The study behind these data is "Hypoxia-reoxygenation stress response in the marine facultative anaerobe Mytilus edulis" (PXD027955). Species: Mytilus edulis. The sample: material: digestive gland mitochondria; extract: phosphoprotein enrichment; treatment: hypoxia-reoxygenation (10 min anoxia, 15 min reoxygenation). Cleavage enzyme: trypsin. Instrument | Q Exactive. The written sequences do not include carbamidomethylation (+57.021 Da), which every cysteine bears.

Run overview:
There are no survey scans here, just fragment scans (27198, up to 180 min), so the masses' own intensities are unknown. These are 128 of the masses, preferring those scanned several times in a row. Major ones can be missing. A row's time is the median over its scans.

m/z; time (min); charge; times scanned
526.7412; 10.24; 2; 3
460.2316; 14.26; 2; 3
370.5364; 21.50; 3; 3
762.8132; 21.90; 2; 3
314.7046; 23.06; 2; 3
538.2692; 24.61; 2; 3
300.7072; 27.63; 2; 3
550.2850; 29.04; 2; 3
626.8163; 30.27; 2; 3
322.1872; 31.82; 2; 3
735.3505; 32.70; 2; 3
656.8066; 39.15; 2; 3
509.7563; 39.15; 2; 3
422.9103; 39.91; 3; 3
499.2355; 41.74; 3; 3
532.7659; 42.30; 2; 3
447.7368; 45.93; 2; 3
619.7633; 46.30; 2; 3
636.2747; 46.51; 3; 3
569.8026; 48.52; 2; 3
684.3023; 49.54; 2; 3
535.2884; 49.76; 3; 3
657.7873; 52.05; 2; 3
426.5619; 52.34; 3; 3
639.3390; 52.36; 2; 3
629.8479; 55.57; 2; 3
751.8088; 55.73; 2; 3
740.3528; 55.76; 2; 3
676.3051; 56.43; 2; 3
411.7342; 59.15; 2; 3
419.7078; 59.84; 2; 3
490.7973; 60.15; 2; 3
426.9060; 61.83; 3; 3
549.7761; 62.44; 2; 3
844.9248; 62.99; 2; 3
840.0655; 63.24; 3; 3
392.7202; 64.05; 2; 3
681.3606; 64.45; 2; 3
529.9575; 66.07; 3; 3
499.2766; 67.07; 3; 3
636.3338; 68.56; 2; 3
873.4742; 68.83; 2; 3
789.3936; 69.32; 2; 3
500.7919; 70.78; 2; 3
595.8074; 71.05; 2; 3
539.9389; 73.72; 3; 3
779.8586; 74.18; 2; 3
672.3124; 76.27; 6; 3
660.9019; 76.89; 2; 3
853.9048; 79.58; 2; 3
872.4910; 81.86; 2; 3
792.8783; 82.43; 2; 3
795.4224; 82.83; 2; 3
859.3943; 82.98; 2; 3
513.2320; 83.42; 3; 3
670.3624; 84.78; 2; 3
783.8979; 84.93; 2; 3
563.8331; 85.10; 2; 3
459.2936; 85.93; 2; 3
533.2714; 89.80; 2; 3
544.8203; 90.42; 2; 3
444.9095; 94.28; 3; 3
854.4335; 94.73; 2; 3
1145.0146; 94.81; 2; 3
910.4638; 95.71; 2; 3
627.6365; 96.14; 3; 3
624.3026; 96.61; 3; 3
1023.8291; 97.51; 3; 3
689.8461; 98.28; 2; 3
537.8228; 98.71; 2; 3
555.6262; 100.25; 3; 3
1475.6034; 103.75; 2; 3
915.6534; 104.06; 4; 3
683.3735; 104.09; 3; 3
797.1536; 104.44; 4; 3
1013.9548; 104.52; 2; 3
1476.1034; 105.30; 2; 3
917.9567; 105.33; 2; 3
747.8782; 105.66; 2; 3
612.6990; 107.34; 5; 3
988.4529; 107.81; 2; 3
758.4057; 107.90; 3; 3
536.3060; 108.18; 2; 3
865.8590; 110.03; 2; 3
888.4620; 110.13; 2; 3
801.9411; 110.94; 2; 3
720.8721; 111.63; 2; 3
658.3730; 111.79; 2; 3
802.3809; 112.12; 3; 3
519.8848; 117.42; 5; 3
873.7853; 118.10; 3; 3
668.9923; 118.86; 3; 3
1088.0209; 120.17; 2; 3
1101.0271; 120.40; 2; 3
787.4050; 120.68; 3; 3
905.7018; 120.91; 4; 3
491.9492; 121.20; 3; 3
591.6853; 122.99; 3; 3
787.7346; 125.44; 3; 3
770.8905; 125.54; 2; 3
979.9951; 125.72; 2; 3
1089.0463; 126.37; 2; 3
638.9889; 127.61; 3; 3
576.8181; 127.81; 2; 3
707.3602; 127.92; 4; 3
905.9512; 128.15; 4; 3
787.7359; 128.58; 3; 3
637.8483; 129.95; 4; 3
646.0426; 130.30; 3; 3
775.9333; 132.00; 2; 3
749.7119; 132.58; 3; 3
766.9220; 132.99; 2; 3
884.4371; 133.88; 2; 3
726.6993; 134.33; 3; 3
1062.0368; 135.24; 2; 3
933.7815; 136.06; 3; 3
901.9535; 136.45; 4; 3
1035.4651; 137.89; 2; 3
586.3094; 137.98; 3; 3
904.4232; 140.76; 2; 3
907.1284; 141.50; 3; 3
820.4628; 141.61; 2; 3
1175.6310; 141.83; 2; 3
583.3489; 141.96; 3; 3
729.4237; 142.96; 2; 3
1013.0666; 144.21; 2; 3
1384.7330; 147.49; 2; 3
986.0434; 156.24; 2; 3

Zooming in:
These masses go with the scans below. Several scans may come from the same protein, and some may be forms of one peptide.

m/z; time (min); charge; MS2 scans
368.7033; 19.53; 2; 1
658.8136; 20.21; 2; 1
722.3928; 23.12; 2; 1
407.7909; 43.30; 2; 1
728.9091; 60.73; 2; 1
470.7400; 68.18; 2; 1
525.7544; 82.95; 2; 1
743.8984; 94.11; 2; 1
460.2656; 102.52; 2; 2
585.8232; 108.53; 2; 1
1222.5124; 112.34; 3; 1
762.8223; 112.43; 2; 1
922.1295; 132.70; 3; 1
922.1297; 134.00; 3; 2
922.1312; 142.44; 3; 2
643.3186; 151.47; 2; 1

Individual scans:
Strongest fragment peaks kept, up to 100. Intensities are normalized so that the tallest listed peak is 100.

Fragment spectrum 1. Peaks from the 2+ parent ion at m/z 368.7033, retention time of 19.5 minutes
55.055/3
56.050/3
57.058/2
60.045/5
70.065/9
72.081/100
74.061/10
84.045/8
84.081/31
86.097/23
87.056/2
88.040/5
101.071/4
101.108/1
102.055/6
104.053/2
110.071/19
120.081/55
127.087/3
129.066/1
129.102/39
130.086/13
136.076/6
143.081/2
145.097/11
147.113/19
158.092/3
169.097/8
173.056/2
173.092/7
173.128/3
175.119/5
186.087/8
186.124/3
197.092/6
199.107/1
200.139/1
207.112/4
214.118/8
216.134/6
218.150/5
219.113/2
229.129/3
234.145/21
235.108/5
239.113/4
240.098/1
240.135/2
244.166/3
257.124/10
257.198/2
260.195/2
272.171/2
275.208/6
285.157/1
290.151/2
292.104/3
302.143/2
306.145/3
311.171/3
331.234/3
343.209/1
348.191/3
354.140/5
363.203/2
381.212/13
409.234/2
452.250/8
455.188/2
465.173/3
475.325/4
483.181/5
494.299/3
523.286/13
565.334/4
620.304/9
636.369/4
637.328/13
Best hit: VNAAFSK (confidence 99%)
Source protein: Thiaminase-2/PQQC domain-containing protein (MEDL_62801, A0A8S3VBT5)
Identified fragments:
m/z 60.045: S immonium
m/z 72.081: V immonium
m/z 84.081: K-NH3 immonium
m/z 87.056: N immonium
m/z 101.108: K immonium
m/z 120.081: F immonium
m/z 129.102: y1-H2O
m/z 130.086: y1-NH3
m/z 143.081: internal-AA
m/z 147.113: y1
m/z 158.092: internal-NA-CO
m/z 186.087: internal-NA
m/z 186.124: a2
m/z 197.092: b2-NH3
m/z 207.112: internal-FS-CO
m/z 214.118: b2
m/z 216.134: y2-H2O
m/z 219.113: internal-AF
m/z 234.145: y2
m/z 235.108: internal-FS
m/z 257.124: internal-NAA
m/z 285.157: b3
m/z 290.151: internal-AAF
m/z 306.145: internal-AFS
m/z 363.203: y3-H2O
m/z 381.212: y3
m/z 452.250: y4
m/z 523.286: y5
m/z 620.304: y6-NH3
m/z 637.328: y6

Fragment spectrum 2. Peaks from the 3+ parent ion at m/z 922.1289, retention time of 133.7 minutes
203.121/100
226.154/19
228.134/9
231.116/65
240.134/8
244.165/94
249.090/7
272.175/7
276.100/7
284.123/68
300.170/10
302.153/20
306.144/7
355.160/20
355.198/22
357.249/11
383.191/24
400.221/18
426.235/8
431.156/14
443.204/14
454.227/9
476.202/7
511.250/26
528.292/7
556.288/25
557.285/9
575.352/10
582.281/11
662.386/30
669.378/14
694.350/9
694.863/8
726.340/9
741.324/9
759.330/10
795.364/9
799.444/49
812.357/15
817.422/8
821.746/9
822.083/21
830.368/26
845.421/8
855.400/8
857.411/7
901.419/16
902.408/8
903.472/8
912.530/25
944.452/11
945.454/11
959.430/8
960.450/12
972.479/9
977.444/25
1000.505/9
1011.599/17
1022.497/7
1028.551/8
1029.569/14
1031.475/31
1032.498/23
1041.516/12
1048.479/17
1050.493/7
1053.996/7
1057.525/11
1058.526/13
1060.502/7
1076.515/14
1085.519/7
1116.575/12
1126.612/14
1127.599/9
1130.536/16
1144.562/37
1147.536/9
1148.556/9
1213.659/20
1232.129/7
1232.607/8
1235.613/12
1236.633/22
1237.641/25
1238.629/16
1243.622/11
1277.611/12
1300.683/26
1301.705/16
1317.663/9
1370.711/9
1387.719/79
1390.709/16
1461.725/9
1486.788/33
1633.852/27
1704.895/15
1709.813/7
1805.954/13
Best hit: MVAPADVQM[Oxidation]TAFVSSSDVLHSFALPK (confidence 99%)
Source protein: Cytochrome c oxidase subunit 2 (COII, Q00227)
Identified fragments:
m/z 203.121: a2
m/z 226.154: y2-H2O
m/z 228.134: internal-VQ
m/z 231.116: b2
m/z 240.134: internal-APA
m/z 244.165: y2
m/z 249.090: internal-M[Oxidation]T
m/z 276.100: internal-QM[Oxidation]
m/z 284.123: internal-PAD
m/z 302.153: b3
m/z 306.144: internal-SFA
m/z 355.160: internal-APAD
m/z 357.249: y3
m/z 383.191: internal-PADV
m/z 400.221: y7 2+
m/z 443.204: internal-HSFA
m/z 511.250: internal-PADVQ
m/z 575.352: y5
m/z 662.386: y6
m/z 795.364: b8-NH3
m/z 799.444: y7
m/z 817.422: y15 2+
m/z 821.746: y23 3+
m/z 822.083: y23 3+ M+1
m/z 845.421: y24 3+
m/z 903.472: y17 2+
m/z 912.530: y8
m/z 959.430: b9
m/z 1011.599: y9
m/z 1032.498: y19-NH3 2+
m/z 1126.612: y10
m/z 1213.659: y11
m/z 1300.683: y12
m/z 1387.719: y13
m/z 1486.788: y14
m/z 1633.852: y15
m/z 1704.895: y16
m/z 1805.954: y17

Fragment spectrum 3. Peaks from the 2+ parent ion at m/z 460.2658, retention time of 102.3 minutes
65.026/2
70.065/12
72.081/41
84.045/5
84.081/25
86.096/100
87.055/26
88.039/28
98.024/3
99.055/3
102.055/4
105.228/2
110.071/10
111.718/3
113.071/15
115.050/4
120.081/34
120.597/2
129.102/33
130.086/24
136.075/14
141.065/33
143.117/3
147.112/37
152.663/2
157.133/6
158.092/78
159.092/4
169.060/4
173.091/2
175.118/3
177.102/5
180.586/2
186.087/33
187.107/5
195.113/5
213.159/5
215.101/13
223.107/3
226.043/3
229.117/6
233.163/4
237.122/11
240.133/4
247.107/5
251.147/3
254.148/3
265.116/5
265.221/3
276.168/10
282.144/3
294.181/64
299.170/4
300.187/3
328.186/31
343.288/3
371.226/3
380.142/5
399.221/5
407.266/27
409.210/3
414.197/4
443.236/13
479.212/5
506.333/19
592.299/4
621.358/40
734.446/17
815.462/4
Best hit: NALDVIFK (confidence 99%)
Source protein: Mitochondrial 2-oxoglutarate/malate carrier protein (MEDL_28930, A0A8S3S3E6)
Identified fragments:
m/z 72.081: V immonium
m/z 84.081: K-NH3 immonium
m/z 86.096: L/I immonium
m/z 87.055: a1
m/z 88.039: D immonium
m/z 120.081: F immonium
m/z 129.102: y1-H2O
m/z 130.086: y1-NH3
m/z 147.112: y1
m/z 158.092: a2
m/z 169.060: b2-NH3
m/z 186.087: b2
m/z 187.107: internal-DV-CO
m/z 213.159: internal-VI
m/z 215.101: internal-DV
m/z 229.117: internal-LD
m/z 276.168: y2-H2O
m/z 282.144: b3-NH3
m/z 294.181: y2
m/z 299.170: b3
m/z 328.186: internal-LDV
m/z 399.221: internal-ALDV
m/z 407.266: y3
m/z 414.197: b4
m/z 506.333: y4
m/z 621.358: y5
m/z 734.446: y6

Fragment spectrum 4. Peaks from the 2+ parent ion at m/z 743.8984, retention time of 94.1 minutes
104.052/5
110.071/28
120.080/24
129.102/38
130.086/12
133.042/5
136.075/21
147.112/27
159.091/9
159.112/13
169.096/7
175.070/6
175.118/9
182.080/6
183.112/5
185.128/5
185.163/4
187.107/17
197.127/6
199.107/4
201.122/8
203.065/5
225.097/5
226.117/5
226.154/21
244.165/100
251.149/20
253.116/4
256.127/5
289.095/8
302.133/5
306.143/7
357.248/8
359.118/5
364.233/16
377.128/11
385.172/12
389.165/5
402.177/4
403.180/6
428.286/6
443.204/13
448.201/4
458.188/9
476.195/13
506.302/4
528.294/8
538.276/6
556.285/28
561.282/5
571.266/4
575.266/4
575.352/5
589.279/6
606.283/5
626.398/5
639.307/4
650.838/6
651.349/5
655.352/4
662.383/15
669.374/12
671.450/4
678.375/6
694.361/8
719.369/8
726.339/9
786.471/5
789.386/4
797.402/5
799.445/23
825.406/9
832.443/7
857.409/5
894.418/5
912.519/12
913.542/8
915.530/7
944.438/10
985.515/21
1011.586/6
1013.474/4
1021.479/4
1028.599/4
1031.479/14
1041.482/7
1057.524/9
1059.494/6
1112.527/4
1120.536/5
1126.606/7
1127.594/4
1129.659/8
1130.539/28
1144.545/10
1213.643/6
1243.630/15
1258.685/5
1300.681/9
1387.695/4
Compared with scan 2, this peptide measures about 1277.58 Da lighter. Shared peaks include that scan's y6, y7, y8, y9, y10, y11, y12 and y13.
Best hit: VSSSDVLHSFALPK (confidence 99%)
Source protein: Cytochrome c oxidase subunit 2 (COII, Q00227)
Identified fragments:
m/z 110.071: H immonium
m/z 120.080: F immonium
m/z 129.102: y1-H2O
m/z 130.086: y1-NH3
m/z 147.112: y1
m/z 159.112: a2
m/z 169.096: b2-H2O
m/z 175.070: internal-SS
m/z 185.128: internal-AL
m/z 187.107: b2
m/z 203.065: internal-SD
m/z 225.097: internal-HS
m/z 226.154: y2-H2O
m/z 244.165: y2
m/z 251.149: internal-LH
m/z 256.127: b3-H2O
m/z 302.133: internal-SDV
m/z 306.143: internal-SFA
m/z 357.248: y3
m/z 377.128: internal-SSSD
m/z 389.165: internal-SSDV
m/z 428.286: y4
m/z 443.204: internal-HSFA
m/z 448.201: a5
m/z 458.188: b5-H2O
m/z 476.195: b5
m/z 506.302: y9 2+
m/z 575.266: b6
m/z 575.352: y5
m/z 650.838: y12 2+
m/z 662.383: y6
m/z 694.361: y13 2+
m/z 799.445: y7
m/z 825.406: b8
m/z 894.418: b9-H2O
m/z 912.519: y8
m/z 1011.586: y9
m/z 1041.482: b10-H2O
m/z 1059.494: b10
m/z 1112.527: b11-H2O
m/z 1126.606: y10
m/z 1130.539: b11
m/z 1213.643: y11
m/z 1243.630: b12
m/z 1300.681: y12
m/z 1387.695: y13

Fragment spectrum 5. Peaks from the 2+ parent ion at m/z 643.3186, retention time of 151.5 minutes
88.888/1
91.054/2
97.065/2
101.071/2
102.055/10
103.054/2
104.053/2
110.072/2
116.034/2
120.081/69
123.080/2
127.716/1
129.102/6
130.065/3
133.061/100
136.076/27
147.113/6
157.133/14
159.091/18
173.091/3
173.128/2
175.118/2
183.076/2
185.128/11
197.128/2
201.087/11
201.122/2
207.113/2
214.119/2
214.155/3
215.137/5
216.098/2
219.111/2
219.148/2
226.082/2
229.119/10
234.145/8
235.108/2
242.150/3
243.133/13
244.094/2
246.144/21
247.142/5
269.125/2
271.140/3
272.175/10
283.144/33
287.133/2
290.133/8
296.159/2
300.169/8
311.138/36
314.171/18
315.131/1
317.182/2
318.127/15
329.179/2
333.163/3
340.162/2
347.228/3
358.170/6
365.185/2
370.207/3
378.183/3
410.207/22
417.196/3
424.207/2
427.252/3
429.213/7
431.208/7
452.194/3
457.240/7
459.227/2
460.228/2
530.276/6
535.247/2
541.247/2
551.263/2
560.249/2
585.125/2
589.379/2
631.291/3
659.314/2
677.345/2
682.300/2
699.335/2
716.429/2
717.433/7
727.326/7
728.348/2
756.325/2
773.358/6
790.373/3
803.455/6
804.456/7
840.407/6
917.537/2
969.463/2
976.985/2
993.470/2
Best hit: YFVMWLEALN (confidence 99%)
Source protein: Cytochrome c oxidase subunit 2 (COII, Q00227)
Identified fragments:
m/z 102.055: E immonium
m/z 104.053: M immonium
m/z 116.034: y1-NH3
m/z 120.081: F immonium
m/z 133.061: y1
m/z 136.076: Y immonium
m/z 157.133: internal-AL-CO
m/z 159.091: W immonium
m/z 173.091: internal-EA-CO
m/z 183.076: internal-EA-H2O
m/z 185.128: internal-AL
m/z 201.087: internal-EA
m/z 215.137: internal-LE-CO
m/z 219.148: internal-FV-CO
m/z 229.119: y2-NH3
m/z 243.133: internal-LE
m/z 246.144: y2
m/z 247.142: internal-FV
m/z 272.175: internal-WL-CO
m/z 283.144: a2
m/z 290.133: internal-MW-CO
m/z 296.159: internal-LEA-H2O
m/z 300.169: internal-WL
m/z 311.138: b2
m/z 314.171: internal-LEA
m/z 317.182: y3
m/z 318.127: internal-MW
m/z 378.183: internal-FVM
m/z 410.207: b3
m/z 417.196: internal-VMW
m/z 427.252: internal-LEAL
m/z 429.213: internal-WLE
m/z 431.208: internal-MWL
m/z 530.276: internal-VMWL
m/z 541.247: b4
m/z 560.249: internal-MWLE
m/z 699.335: a5
m/z 727.326: b5
m/z 840.407: b6
Apparently also in the isolation window: QLSFAENFALSGAAAVISK [z=3] - y1 147.113, y2 234.145, b2 242.150, b3 329.179, y3 347.228, y8 716.429, b7 790.373, y9 803.455

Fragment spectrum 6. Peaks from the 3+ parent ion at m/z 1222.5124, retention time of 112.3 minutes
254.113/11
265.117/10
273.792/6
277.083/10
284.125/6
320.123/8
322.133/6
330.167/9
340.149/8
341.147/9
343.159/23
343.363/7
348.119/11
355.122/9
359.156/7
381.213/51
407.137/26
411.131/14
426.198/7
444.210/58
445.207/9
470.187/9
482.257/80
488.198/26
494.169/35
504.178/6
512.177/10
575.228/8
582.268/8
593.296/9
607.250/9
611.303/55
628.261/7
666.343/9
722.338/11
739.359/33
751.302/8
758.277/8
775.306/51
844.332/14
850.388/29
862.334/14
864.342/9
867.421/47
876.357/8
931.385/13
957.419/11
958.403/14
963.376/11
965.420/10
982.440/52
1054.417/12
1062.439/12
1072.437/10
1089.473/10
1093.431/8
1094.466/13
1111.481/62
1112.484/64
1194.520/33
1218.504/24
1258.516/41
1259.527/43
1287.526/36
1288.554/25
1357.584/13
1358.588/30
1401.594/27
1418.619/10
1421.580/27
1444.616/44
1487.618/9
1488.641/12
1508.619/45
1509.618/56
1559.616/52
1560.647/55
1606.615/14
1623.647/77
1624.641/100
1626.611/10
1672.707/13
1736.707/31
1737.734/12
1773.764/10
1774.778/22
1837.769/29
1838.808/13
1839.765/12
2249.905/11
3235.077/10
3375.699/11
Best hit: NLDTPSSSESAESISCYTIDSYM[Oxidation]EDQQETFSK (confidence 99%)
Source protein: Cytochrome c oxidase subunit 2 (COII, Q00227)
Identified fragments:
m/z 265.117: internal-YT
m/z 277.083: internal-M[Oxidation]E
m/z 343.159: b3
m/z 359.156: internal-QET
m/z 381.213: y3
m/z 411.131: internal-SCY
m/z 426.198: b4-H2O
m/z 444.210: b4
m/z 482.257: y4
m/z 488.198: internal-PSSSE
m/z 512.177: internal-SCYT
m/z 575.228: internal-PSSSES
m/z 593.296: y5-H2O
m/z 611.303: y5
m/z 722.338: y6-NH3
m/z 739.359: y6
m/z 850.388: y7-NH3
m/z 867.421: y7
m/z 931.385: b9
m/z 965.420: y8-NH3
m/z 982.440: y8
m/z 1072.437: b11-NH3
m/z 1089.473: b11
m/z 1094.466: y9-NH3
m/z 1111.481: y9
m/z 1112.484: y9 M+1
m/z 1194.520: y10-CH4SO
m/z 1218.504: b12
m/z 1258.516: y10
m/z 1259.527: y10 M+1
m/z 1287.526: b13-H2O
m/z 1357.584: y11-CH4SO
m/z 1401.594: b14-NH3
m/z 1418.619: b14
m/z 1421.580: y11
m/z 1444.616: y12-CH4SO
m/z 1487.618: b15-H2O
m/z 1488.641: b15-NH3
m/z 1508.619: y12
m/z 1509.618: y12 M+1
m/z 1606.615: y13-NH3
m/z 1623.647: y13
m/z 1624.641: y13 M+1
m/z 1736.707: y14
m/z 1773.764: y15-CH4SO
m/z 1837.769: y15

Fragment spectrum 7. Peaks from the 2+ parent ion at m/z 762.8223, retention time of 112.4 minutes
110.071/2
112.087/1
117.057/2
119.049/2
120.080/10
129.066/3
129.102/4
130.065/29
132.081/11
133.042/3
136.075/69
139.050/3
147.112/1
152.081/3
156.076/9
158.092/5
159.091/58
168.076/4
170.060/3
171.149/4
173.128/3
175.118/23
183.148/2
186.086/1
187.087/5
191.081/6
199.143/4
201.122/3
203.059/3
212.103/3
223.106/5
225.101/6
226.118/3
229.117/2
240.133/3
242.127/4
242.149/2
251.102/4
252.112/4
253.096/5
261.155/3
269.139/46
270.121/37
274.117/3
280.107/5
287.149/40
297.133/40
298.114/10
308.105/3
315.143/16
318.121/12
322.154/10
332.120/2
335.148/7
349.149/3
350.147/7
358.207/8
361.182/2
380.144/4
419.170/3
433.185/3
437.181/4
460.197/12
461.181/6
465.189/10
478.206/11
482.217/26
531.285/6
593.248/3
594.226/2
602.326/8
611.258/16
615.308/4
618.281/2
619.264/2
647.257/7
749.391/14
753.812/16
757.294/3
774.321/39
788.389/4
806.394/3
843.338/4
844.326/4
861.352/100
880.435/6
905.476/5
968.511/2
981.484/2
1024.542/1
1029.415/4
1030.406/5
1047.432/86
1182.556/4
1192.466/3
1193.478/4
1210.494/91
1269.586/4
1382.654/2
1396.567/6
Best hit: QWYWSYEFCR (confidence 99%)
Source protein: Cytochrome c oxidase subunit 2 (COII, Q00227)
Identified fragments:
m/z 112.087: R-NH3 immonium
m/z 120.080: F immonium
m/z 133.042: C(cam) immonium
m/z 136.075: Y immonium
m/z 158.092: y1-NH3
m/z 159.091: W immonium
m/z 175.118: y1
m/z 223.106: internal-SY-CO
m/z 251.102: internal-SY
m/z 274.117: internal-WS
m/z 287.149: a2
m/z 297.133: b2-H2O
m/z 298.114: b2-NH3
m/z 308.105: internal-FC
m/z 315.143: b2
m/z 318.121: y2-NH3
m/z 322.154: internal-WY-CO
m/z 335.148: y2
m/z 350.147: internal-WY
m/z 380.144: internal-SYE
m/z 419.170: internal-YWS-H2O
m/z 437.181: internal-YWS
m/z 460.197: b3-H2O
m/z 461.181: b3-NH3
m/z 465.189: y3-NH3
m/z 478.206: b3
m/z 482.217: y3
m/z 593.248: y4-H2O
m/z 594.226: y4-NH3
m/z 611.258: y4
m/z 647.257: b4-NH3
m/z 753.812: precursor-H2O 2+
m/z 757.294: y5-NH3
m/z 774.321: y5
m/z 843.338: y6-H2O
m/z 844.326: y6-NH3
m/z 861.352: y6
m/z 1029.415: y7-H2O
m/z 1030.406: y7-NH3
m/z 1047.432: y7
m/z 1193.478: y8-NH3
m/z 1210.494: y8
m/z 1396.567: y9
Apparently also in the isolation window: KDLYANTVLSGGSTMFAGIADR [z=3] - y3 361.182, y5 531.285, y6 602.326, y7 749.391, y8 880.435, y9 981.484, y12 1182.556, y13 1269.586

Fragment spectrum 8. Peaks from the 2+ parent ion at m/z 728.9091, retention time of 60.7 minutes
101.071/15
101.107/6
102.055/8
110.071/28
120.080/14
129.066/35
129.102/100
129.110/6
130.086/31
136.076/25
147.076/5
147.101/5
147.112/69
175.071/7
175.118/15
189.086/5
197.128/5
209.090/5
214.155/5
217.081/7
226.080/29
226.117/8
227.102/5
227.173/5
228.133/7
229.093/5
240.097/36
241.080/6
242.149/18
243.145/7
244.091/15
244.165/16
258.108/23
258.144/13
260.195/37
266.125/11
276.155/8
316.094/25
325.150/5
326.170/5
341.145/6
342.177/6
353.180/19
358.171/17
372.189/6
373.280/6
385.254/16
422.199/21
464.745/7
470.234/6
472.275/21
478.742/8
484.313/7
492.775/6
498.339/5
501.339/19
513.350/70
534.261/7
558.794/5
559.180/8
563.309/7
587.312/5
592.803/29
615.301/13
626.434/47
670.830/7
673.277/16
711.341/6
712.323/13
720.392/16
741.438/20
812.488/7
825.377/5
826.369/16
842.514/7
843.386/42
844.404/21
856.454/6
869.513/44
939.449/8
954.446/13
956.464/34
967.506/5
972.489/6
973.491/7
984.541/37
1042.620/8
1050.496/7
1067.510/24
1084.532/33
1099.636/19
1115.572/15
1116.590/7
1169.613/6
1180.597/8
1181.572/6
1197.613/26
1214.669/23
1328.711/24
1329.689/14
Best hit: KNDGSLNNIQIIK (confidence 99%)
Source protein: Acyl-CoA dehydrogenase family member 11 (MEDL_67430, A0A8S3VH60)
Identified fragments:
m/z 101.071: Q immonium
m/z 101.107: a1
m/z 129.102: y1-H2O
m/z 130.086: y1-NH3
m/z 147.112: y1
m/z 226.117: b2-NH3
m/z 243.145: b2
m/z 258.144: internal-GSL
m/z 260.195: y2
m/z 341.145: b3-NH3
m/z 342.177: internal-LNN
m/z 358.171: b3
m/z 372.189: internal-GSLN
m/z 373.280: y3
m/z 422.199: b8 2+
m/z 470.234: internal-NNIQ
m/z 478.742: b9 2+
m/z 484.313: y4-NH3
m/z 501.339: y4
m/z 534.261: b10-NH3 2+
m/z 587.312: a6
m/z 615.301: b6
m/z 711.341: b7-H2O
m/z 712.323: b7-NH3
m/z 720.392: precursor-NH3 2+
m/z 825.377: b8-H2O
m/z 826.369: b8-NH3
m/z 843.386: b8
m/z 939.449: b9-NH3
m/z 1042.620: y9
m/z 1067.510: b10-NH3
m/z 1084.532: b10
m/z 1099.636: y10
m/z 1180.597: b11-NH3
m/z 1197.613: b11
m/z 1214.669: y11
m/z 1328.711: y12

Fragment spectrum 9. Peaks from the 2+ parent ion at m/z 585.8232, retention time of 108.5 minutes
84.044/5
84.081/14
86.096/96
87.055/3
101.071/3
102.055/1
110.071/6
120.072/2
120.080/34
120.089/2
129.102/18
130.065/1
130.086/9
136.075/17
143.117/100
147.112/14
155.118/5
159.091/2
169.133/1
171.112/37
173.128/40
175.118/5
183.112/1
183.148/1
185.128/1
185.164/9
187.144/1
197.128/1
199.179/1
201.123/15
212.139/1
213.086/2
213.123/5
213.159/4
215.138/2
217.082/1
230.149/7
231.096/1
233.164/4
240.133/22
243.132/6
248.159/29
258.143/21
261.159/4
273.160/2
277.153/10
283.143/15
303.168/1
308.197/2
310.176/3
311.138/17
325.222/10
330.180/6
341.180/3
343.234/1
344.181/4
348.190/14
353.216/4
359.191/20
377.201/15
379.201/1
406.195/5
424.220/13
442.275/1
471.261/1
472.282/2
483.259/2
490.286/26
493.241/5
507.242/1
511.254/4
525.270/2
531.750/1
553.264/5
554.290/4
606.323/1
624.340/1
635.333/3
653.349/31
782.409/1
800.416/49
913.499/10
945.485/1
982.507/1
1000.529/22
Best hit: GLSLFYLETK (confidence 99%)
Source protein: Acyl-CoA dehydrogenase family member 11 (MEDL_67430, A0A8S3VH60)
Identified fragments:
m/z 84.044: E-H2O immonium
m/z 84.081: K-NH3 immonium
m/z 86.096: L/I immonium
m/z 102.055: E immonium
m/z 120.080: F immonium
m/z 129.102: y1-H2O
m/z 130.086: y1-NH3
m/z 136.075: Y immonium
m/z 143.117: a2
m/z 147.112: y1
m/z 171.112: b2
m/z 173.128: internal-LS-CO
m/z 183.112: internal-LS-H2O
m/z 201.123: internal-LS
m/z 213.086: internal-ET-H2O
m/z 215.138: internal-LE-CO
m/z 230.149: a3
m/z 231.096: internal-ET
m/z 233.164: internal-LF-CO
m/z 240.133: b3-H2O
m/z 243.132: internal-LE
m/z 248.159: y2
m/z 258.143: b3
m/z 261.159: internal-LF
m/z 277.153: internal-YL
m/z 283.143: internal-FY-CO
m/z 311.138: internal-FY
m/z 330.180: internal-SLF-H2O
m/z 344.181: internal-LET
m/z 348.190: internal-SLF
m/z 353.216: b4-H2O
m/z 359.191: y3-H2O
m/z 377.201: y3
m/z 406.195: internal-YLE
m/z 424.220: internal-LFY
m/z 490.286: y4
m/z 507.242: internal-YLET
m/z 511.254: internal-SLFY
m/z 553.264: internal-FYLE
m/z 635.333: y5-H2O
m/z 653.349: y5
m/z 782.409: y6-H2O
m/z 800.416: y6
m/z 913.499: y7
m/z 1000.529: y8

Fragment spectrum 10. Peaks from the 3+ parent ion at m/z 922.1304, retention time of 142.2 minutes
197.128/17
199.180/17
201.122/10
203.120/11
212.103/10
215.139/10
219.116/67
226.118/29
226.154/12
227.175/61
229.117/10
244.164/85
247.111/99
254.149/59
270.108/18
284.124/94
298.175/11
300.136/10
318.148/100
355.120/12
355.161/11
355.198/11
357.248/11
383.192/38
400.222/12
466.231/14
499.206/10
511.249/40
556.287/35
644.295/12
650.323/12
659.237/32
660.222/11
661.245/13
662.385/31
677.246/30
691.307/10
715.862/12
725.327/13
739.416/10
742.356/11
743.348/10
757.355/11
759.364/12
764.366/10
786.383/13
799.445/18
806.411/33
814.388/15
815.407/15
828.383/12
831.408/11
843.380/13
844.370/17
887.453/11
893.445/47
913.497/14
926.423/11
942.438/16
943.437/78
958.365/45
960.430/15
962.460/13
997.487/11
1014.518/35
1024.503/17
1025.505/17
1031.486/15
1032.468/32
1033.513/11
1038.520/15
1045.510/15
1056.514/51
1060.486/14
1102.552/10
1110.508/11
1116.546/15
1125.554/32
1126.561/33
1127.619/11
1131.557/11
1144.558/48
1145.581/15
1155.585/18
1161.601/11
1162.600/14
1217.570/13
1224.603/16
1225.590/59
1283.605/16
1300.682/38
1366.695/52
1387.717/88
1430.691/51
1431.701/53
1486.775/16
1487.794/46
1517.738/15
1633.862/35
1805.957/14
The same precursor as scan 2, but 8 min later. A modification may sit on another residue here, which would move the fragments between the two sites. Shared peaks include that scan's y6, y7, y7 2+, y12, y13, y14, y15 and y17.
Best hit: M[Oxidation]VAPADVQMTAFVSSSDVLHSFALPK (confidence 99%)
Source protein: Cytochrome c oxidase subunit 2 (COII, Q00227)
Identified fragments:
m/z 219.116: a2
m/z 226.154: y2-H2O
m/z 244.164: y2
m/z 247.111: b2
m/z 254.149: b3-CH4SO
m/z 284.124: internal-PAD
m/z 300.136: b3-H2O
m/z 318.148: b3
m/z 355.161: internal-APAD
m/z 357.248: y3
m/z 383.192: internal-PADV
m/z 400.222: y7 2+
m/z 511.249: internal-PADVQ
m/z 662.385: y6
m/z 799.445: y7
m/z 828.383: b8
m/z 1024.503: y19-NH3 2+
m/z 1060.486: b10
m/z 1131.557: y21-NH3 2+
m/z 1300.682: y12
m/z 1387.717: y13
m/z 1486.775: y14
m/z 1633.862: y15
m/z 1805.957: y17

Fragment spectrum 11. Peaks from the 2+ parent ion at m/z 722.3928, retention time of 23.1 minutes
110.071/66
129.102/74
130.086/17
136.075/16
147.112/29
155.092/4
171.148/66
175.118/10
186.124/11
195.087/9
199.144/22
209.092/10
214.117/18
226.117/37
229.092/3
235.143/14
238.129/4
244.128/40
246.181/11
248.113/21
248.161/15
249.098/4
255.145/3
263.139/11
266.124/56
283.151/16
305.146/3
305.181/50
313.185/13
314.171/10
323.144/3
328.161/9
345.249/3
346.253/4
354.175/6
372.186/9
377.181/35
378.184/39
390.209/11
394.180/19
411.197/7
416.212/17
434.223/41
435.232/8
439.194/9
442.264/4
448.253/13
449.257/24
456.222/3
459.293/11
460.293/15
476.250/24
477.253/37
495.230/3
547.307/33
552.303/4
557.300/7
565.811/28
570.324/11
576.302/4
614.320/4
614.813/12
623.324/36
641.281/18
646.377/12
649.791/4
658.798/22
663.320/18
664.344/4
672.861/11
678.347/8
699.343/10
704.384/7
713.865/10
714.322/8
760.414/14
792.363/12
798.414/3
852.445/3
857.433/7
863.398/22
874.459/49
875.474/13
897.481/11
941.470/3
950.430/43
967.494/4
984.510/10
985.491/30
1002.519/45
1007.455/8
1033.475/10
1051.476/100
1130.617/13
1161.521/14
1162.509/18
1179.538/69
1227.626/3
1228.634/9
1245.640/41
Best hit: VVDKQNNVIEGTK (confidence 99%)
Source protein: Acyl-CoA dehydrogenase family member 11 (MEDL_67430, A0A8S3VH60)
Identified fragments:
m/z 129.102: y1-H2O
m/z 130.086: y1-NH3
m/z 147.112: y1
m/z 171.148: a2
m/z 199.144: b2
m/z 248.161: y2
m/z 305.181: y3
m/z 314.171: b3
m/z 328.161: internal-NNV
m/z 372.186: internal-DKQ
m/z 416.212: y4-H2O
m/z 434.223: y4
m/z 442.264: b4
m/z 456.222: internal-QNNV
m/z 547.307: y5
m/z 557.300: y10-NH3 2+
m/z 565.811: y10 2+
m/z 570.324: b5
m/z 614.320: y11-H2O 2+
m/z 614.813: y11-NH3 2+
m/z 623.324: y11 2+
m/z 646.377: y6
m/z 664.344: y12-NH3 2+
m/z 672.861: y12 2+
m/z 760.414: y7
m/z 798.414: b7
m/z 857.433: y8-NH3
m/z 874.459: y8
m/z 897.481: b8
m/z 984.510: y9-H2O
m/z 985.491: y9-NH3
m/z 1002.519: y9
m/z 1130.617: y10
m/z 1227.626: y11-H2O
m/z 1245.640: y11

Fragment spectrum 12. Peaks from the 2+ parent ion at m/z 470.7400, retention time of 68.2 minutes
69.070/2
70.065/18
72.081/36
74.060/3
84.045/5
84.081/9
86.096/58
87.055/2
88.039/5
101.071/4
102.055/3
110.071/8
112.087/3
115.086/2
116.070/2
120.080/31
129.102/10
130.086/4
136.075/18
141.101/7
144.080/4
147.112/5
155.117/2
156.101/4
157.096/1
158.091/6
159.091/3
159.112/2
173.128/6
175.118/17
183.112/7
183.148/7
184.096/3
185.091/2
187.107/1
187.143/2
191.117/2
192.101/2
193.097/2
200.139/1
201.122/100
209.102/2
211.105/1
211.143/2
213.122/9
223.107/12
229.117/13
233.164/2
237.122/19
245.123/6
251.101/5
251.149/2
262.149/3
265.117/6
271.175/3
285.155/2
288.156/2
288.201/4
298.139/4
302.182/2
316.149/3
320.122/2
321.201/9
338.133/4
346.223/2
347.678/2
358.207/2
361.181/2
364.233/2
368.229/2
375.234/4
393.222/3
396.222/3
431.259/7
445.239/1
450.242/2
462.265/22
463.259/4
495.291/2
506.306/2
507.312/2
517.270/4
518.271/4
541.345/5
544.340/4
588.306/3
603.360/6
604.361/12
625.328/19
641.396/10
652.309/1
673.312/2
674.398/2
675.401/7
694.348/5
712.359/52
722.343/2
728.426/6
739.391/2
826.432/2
Best hit: DLSYSLSR (confidence 99%)
Source protein: Acyl-CoA dehydrogenase family member 11 (MEDL_67430, A0A8S3VH60)
Identified fragments:
m/z 86.096: L/I immonium
m/z 88.039: a1
m/z 112.087: R-NH3 immonium
m/z 136.075: Y immonium
m/z 158.091: y1-NH3
m/z 175.118: y1
m/z 201.122: a2
m/z 211.105: b2-H2O
m/z 223.107: internal-SY-CO
m/z 229.117: b2
m/z 245.123: y2-NH3
m/z 251.101: internal-SY
m/z 262.149: y2
m/z 288.156: a3
m/z 298.139: b3-H2O
m/z 316.149: b3
m/z 320.122: internal-SYS-H2O
m/z 338.133: internal-SYS
m/z 347.678: y6-H2O 2+
m/z 358.207: y3-NH3
m/z 375.234: y3
m/z 445.239: y4-NH3
m/z 462.265: y4
m/z 625.328: y5
m/z 694.348: y6-H2O
m/z 712.359: y6

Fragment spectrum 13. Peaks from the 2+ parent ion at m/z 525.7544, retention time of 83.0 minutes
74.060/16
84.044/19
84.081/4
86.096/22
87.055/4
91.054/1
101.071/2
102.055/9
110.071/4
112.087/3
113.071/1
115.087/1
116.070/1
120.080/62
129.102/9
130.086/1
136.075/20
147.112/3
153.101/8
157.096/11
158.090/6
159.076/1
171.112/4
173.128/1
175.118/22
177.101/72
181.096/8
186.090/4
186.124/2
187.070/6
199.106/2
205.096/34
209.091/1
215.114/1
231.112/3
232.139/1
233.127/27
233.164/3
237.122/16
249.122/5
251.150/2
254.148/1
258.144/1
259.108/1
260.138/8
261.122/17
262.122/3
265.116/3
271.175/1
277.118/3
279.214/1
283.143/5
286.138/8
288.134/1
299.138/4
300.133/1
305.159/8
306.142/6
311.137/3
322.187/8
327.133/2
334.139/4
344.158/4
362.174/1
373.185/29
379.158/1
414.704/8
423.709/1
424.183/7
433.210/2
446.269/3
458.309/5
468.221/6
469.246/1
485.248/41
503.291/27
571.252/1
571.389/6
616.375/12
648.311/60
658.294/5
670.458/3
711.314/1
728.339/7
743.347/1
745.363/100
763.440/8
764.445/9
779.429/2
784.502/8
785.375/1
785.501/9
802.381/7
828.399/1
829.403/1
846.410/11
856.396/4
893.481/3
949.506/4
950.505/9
Best hit: GFTPYYFR (confidence 99%)
Source protein: Mitochondrial 2-oxoglutarate/malate carrier protein (MEDL_28930, A0A8S3S3E6)
Identified fragments:
m/z 74.060: T immonium
m/z 112.087: R-NH3 immonium
m/z 120.080: F immonium
m/z 136.075: Y immonium
m/z 158.090: y1-NH3
m/z 171.112: internal-TP-CO
m/z 175.118: y1
m/z 177.101: a2
m/z 181.096: internal-TP-H2O
m/z 199.106: internal-TP
m/z 205.096: b2
m/z 231.112: internal-FT-H2O
m/z 233.127: internal-PY-CO
m/z 249.122: internal-FT
m/z 261.122: internal-PY
m/z 283.143: internal-YF-CO
m/z 288.134: b3-H2O
m/z 299.138: internal-YY-CO
m/z 305.159: y2-NH3
m/z 306.142: b3
m/z 311.137: internal-YF
m/z 322.187: y2
m/z 327.133: internal-YY
m/z 373.185: y5 2+
m/z 414.704: y6-H2O 2+
m/z 423.709: y6 2+
m/z 424.183: internal-PYY
m/z 468.221: y3-NH3
m/z 485.248: y3
m/z 571.252: internal-PYYF
m/z 648.311: y4
m/z 711.314: b6-H2O
m/z 728.339: y5-NH3
m/z 745.363: y5
m/z 828.399: y6-H2O
m/z 846.410: y6

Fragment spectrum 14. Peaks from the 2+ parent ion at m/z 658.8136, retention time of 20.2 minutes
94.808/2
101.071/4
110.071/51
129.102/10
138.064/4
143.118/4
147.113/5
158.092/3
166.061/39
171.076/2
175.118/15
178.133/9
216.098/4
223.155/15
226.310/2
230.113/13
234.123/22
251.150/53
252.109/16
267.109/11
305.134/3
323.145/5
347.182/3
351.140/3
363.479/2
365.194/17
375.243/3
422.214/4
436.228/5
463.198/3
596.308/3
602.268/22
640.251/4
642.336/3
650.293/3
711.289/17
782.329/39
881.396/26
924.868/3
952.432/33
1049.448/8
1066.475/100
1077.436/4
Best hit: IHNAVAACSSMR (confidence 99%)
Source protein: Acyl-CoA dehydrogenase family member 11 (MEDL_67430, A0A8S3VH60)
Identified fragments:
m/z 110.071: H immonium
m/z 158.092: y1-NH3
m/z 175.118: y1
m/z 223.155: a2
m/z 251.150: b2
m/z 252.109: internal-HN
m/z 323.145: internal-HNA
m/z 347.182: b3-H2O
m/z 365.194: b3
m/z 422.214: internal-HNAV
m/z 436.228: b4
m/z 463.198: y4-NH3
m/z 602.268: y11 2+
m/z 640.251: y5
m/z 650.293: precursor-NH3 2+
m/z 711.289: y6
m/z 782.329: y7
m/z 881.396: y8
m/z 952.432: y9
m/z 1049.448: y10-NH3
m/z 1066.475: y10

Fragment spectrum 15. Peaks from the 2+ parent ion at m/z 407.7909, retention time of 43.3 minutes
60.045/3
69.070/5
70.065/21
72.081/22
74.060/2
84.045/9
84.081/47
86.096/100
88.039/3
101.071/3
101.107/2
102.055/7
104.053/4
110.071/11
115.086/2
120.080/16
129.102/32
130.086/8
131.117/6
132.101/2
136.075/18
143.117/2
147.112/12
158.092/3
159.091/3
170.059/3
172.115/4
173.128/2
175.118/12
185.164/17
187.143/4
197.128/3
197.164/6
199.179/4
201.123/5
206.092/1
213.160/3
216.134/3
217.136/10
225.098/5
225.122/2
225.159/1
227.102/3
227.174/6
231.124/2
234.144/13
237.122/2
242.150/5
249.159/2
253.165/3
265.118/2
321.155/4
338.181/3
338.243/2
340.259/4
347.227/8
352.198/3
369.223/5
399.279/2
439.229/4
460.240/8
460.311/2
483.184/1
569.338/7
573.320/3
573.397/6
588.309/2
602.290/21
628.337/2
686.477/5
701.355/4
Best hit: KLLILSK (confidence 95%)
Source protein: a variant or close relative of Acyl-CoA dehydrogenase family member 11 (MEDL_67430, A0A8S3VH60)
Identified fragments:
m/z 60.045: S immonium
m/z 84.081: K-NH3 immonium
m/z 86.096: L/I immonium
m/z 101.107: a1
m/z 129.102: y1-H2O
m/z 130.086: y1-NH3
m/z 147.112: y1
m/z 216.134: y2-H2O
m/z 225.159: b2-NH3
m/z 234.144: y2
m/z 338.243: b3-NH3
m/z 340.259: internal-LLI
m/z 347.227: y3
m/z 399.279: precursor-NH3 2+
m/z 460.311: y4
m/z 573.397: y5
m/z 686.477: y6

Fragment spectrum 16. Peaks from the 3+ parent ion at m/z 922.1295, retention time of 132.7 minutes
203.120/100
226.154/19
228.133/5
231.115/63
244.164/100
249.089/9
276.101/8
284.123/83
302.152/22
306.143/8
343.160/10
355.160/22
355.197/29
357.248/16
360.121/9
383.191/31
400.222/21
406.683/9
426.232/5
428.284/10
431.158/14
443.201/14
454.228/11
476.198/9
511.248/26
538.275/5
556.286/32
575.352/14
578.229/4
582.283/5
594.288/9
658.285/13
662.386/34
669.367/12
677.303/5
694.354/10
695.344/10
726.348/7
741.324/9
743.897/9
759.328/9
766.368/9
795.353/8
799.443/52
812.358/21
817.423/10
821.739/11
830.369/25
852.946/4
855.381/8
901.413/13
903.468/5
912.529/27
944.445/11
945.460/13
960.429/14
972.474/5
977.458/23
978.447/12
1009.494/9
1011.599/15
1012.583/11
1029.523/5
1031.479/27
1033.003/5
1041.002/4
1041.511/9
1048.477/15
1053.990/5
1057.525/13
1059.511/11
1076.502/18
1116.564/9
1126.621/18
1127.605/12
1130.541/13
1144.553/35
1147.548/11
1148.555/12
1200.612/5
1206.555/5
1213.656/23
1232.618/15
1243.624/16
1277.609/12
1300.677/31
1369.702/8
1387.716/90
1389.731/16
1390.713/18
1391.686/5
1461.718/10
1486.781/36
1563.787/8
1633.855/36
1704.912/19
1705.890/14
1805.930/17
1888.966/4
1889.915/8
The same precursor as scan 2. The peaks in common include that scan's y13, y14, y15, y15 2+, y16, y17, y17 2+ and y23 3+.
Best hit: MVAPADVQM[Oxidation]TAFVSSSDVLHSFALPK (confidence 99%)
Source protein: Cytochrome c oxidase subunit 2 (COII, Q00227)
Identified fragments:
m/z 203.120: a2
m/z 226.154: y2-H2O
m/z 228.133: internal-VQ
m/z 231.115: b2
m/z 244.164: y2
m/z 249.089: internal-M[Oxidation]T
m/z 276.101: internal-QM[Oxidation]
m/z 284.123: internal-PAD
m/z 302.152: b3
m/z 306.143: internal-SFA
m/z 343.160: internal-DVQ
m/z 355.160: internal-APAD
m/z 357.248: y3
m/z 383.191: internal-PADV
m/z 400.222: y7 2+
m/z 428.284: y4
m/z 443.201: internal-HSFA
m/z 511.248: internal-PADVQ
m/z 575.352: y5
m/z 658.285: internal-PADVQM[Oxidation]
m/z 662.386: y6
m/z 694.354: y13 2+
m/z 743.897: y14 2+
m/z 799.443: y7
m/z 817.423: y15 2+
m/z 821.739: y23 3+
m/z 852.946: y16 2+
m/z 903.468: y17 2+
m/z 912.529: y8
m/z 1011.599: y9
m/z 1041.002: y19 2+
m/z 1041.511: y19 2+ M+1
m/z 1126.621: y10
m/z 1213.656: y11
m/z 1300.677: y12
m/z 1369.702: y13-H2O
m/z 1387.716: y13
m/z 1486.781: y14
m/z 1633.855: y15
m/z 1704.912: y16
m/z 1805.930: y17
m/z 1888.966: y18-CH4SO

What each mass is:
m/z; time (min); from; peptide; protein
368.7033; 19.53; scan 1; VNAAFSK; Thiaminase-2/PQQC domain-containing protein (A0A8S3VBT5)
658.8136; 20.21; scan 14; IHNAVAACSSMR; Acyl-CoA dehydrogenase family member 11 (A0A8S3VH60)
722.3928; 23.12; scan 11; VVDKQNNVIEGTK; Acyl-CoA dehydrogenase family member 11 (A0A8S3VH60)
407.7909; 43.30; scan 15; KLLILSK; a variant or close relative of Acyl-CoA dehydrogenase family member 11 (A0A8S3VH60)
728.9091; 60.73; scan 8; KNDGSLNNIQIIK; Acyl-CoA dehydrogenase family member 11 (A0A8S3VH60)
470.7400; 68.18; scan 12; DLSYSLSR; Acyl-CoA dehydrogenase family member 11 (A0A8S3VH60)
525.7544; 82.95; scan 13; GFTPYYFR; Mitochondrial 2-oxoglutarate/malate carrier protein (A0A8S3S3E6)
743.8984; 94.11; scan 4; VSSSDVLHSFALPK; COII
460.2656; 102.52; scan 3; NALDVIFK; Mitochondrial 2-oxoglutarate/malate carrier protein (A0A8S3S3E6)
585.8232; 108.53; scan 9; GLSLFYLETK; Acyl-CoA dehydrogenase family member 11 (A0A8S3VH60)
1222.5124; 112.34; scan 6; NLDTPSSSESAESISCYTIDSYM[Oxidation]EDQQETFSK; COII
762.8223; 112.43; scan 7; QWYWSYEFCR; COII
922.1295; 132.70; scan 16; MVAPADVQM[Oxidation]TAFVSSSDVLHSFALPK; COII
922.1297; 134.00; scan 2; MVAPADVQM[Oxidation]TAFVSSSDVLHSFALPK; COII
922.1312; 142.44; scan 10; M[Oxidation]VAPADVQMTAFVSSSDVLHSFALPK; COII
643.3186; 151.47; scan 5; YFVMWLEALN; COII

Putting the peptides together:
- Scans 2, 4, 5, 6, 7, 10 and 16: 5 peptides of Cytochrome c oxidase subunit 2 (COII, Q00227). These scans cover residues 104-145, 157-182 and 233-242 of its 242 residues.
- Scans 3 and 13: 2 peptides of Mitochondrial 2-oxoglutarate/malate carrier protein (MEDL_28930, A0A8S3S3E6). These scans cover residues 250-257 and 270-277 of its 306 residues.
- Scans 8, 9, 11, 12, 14 and 15: 6 peptides of Acyl-CoA dehydrogenase family member 11 (MEDL_67430, A0A8S3VH60) or of its close relatives.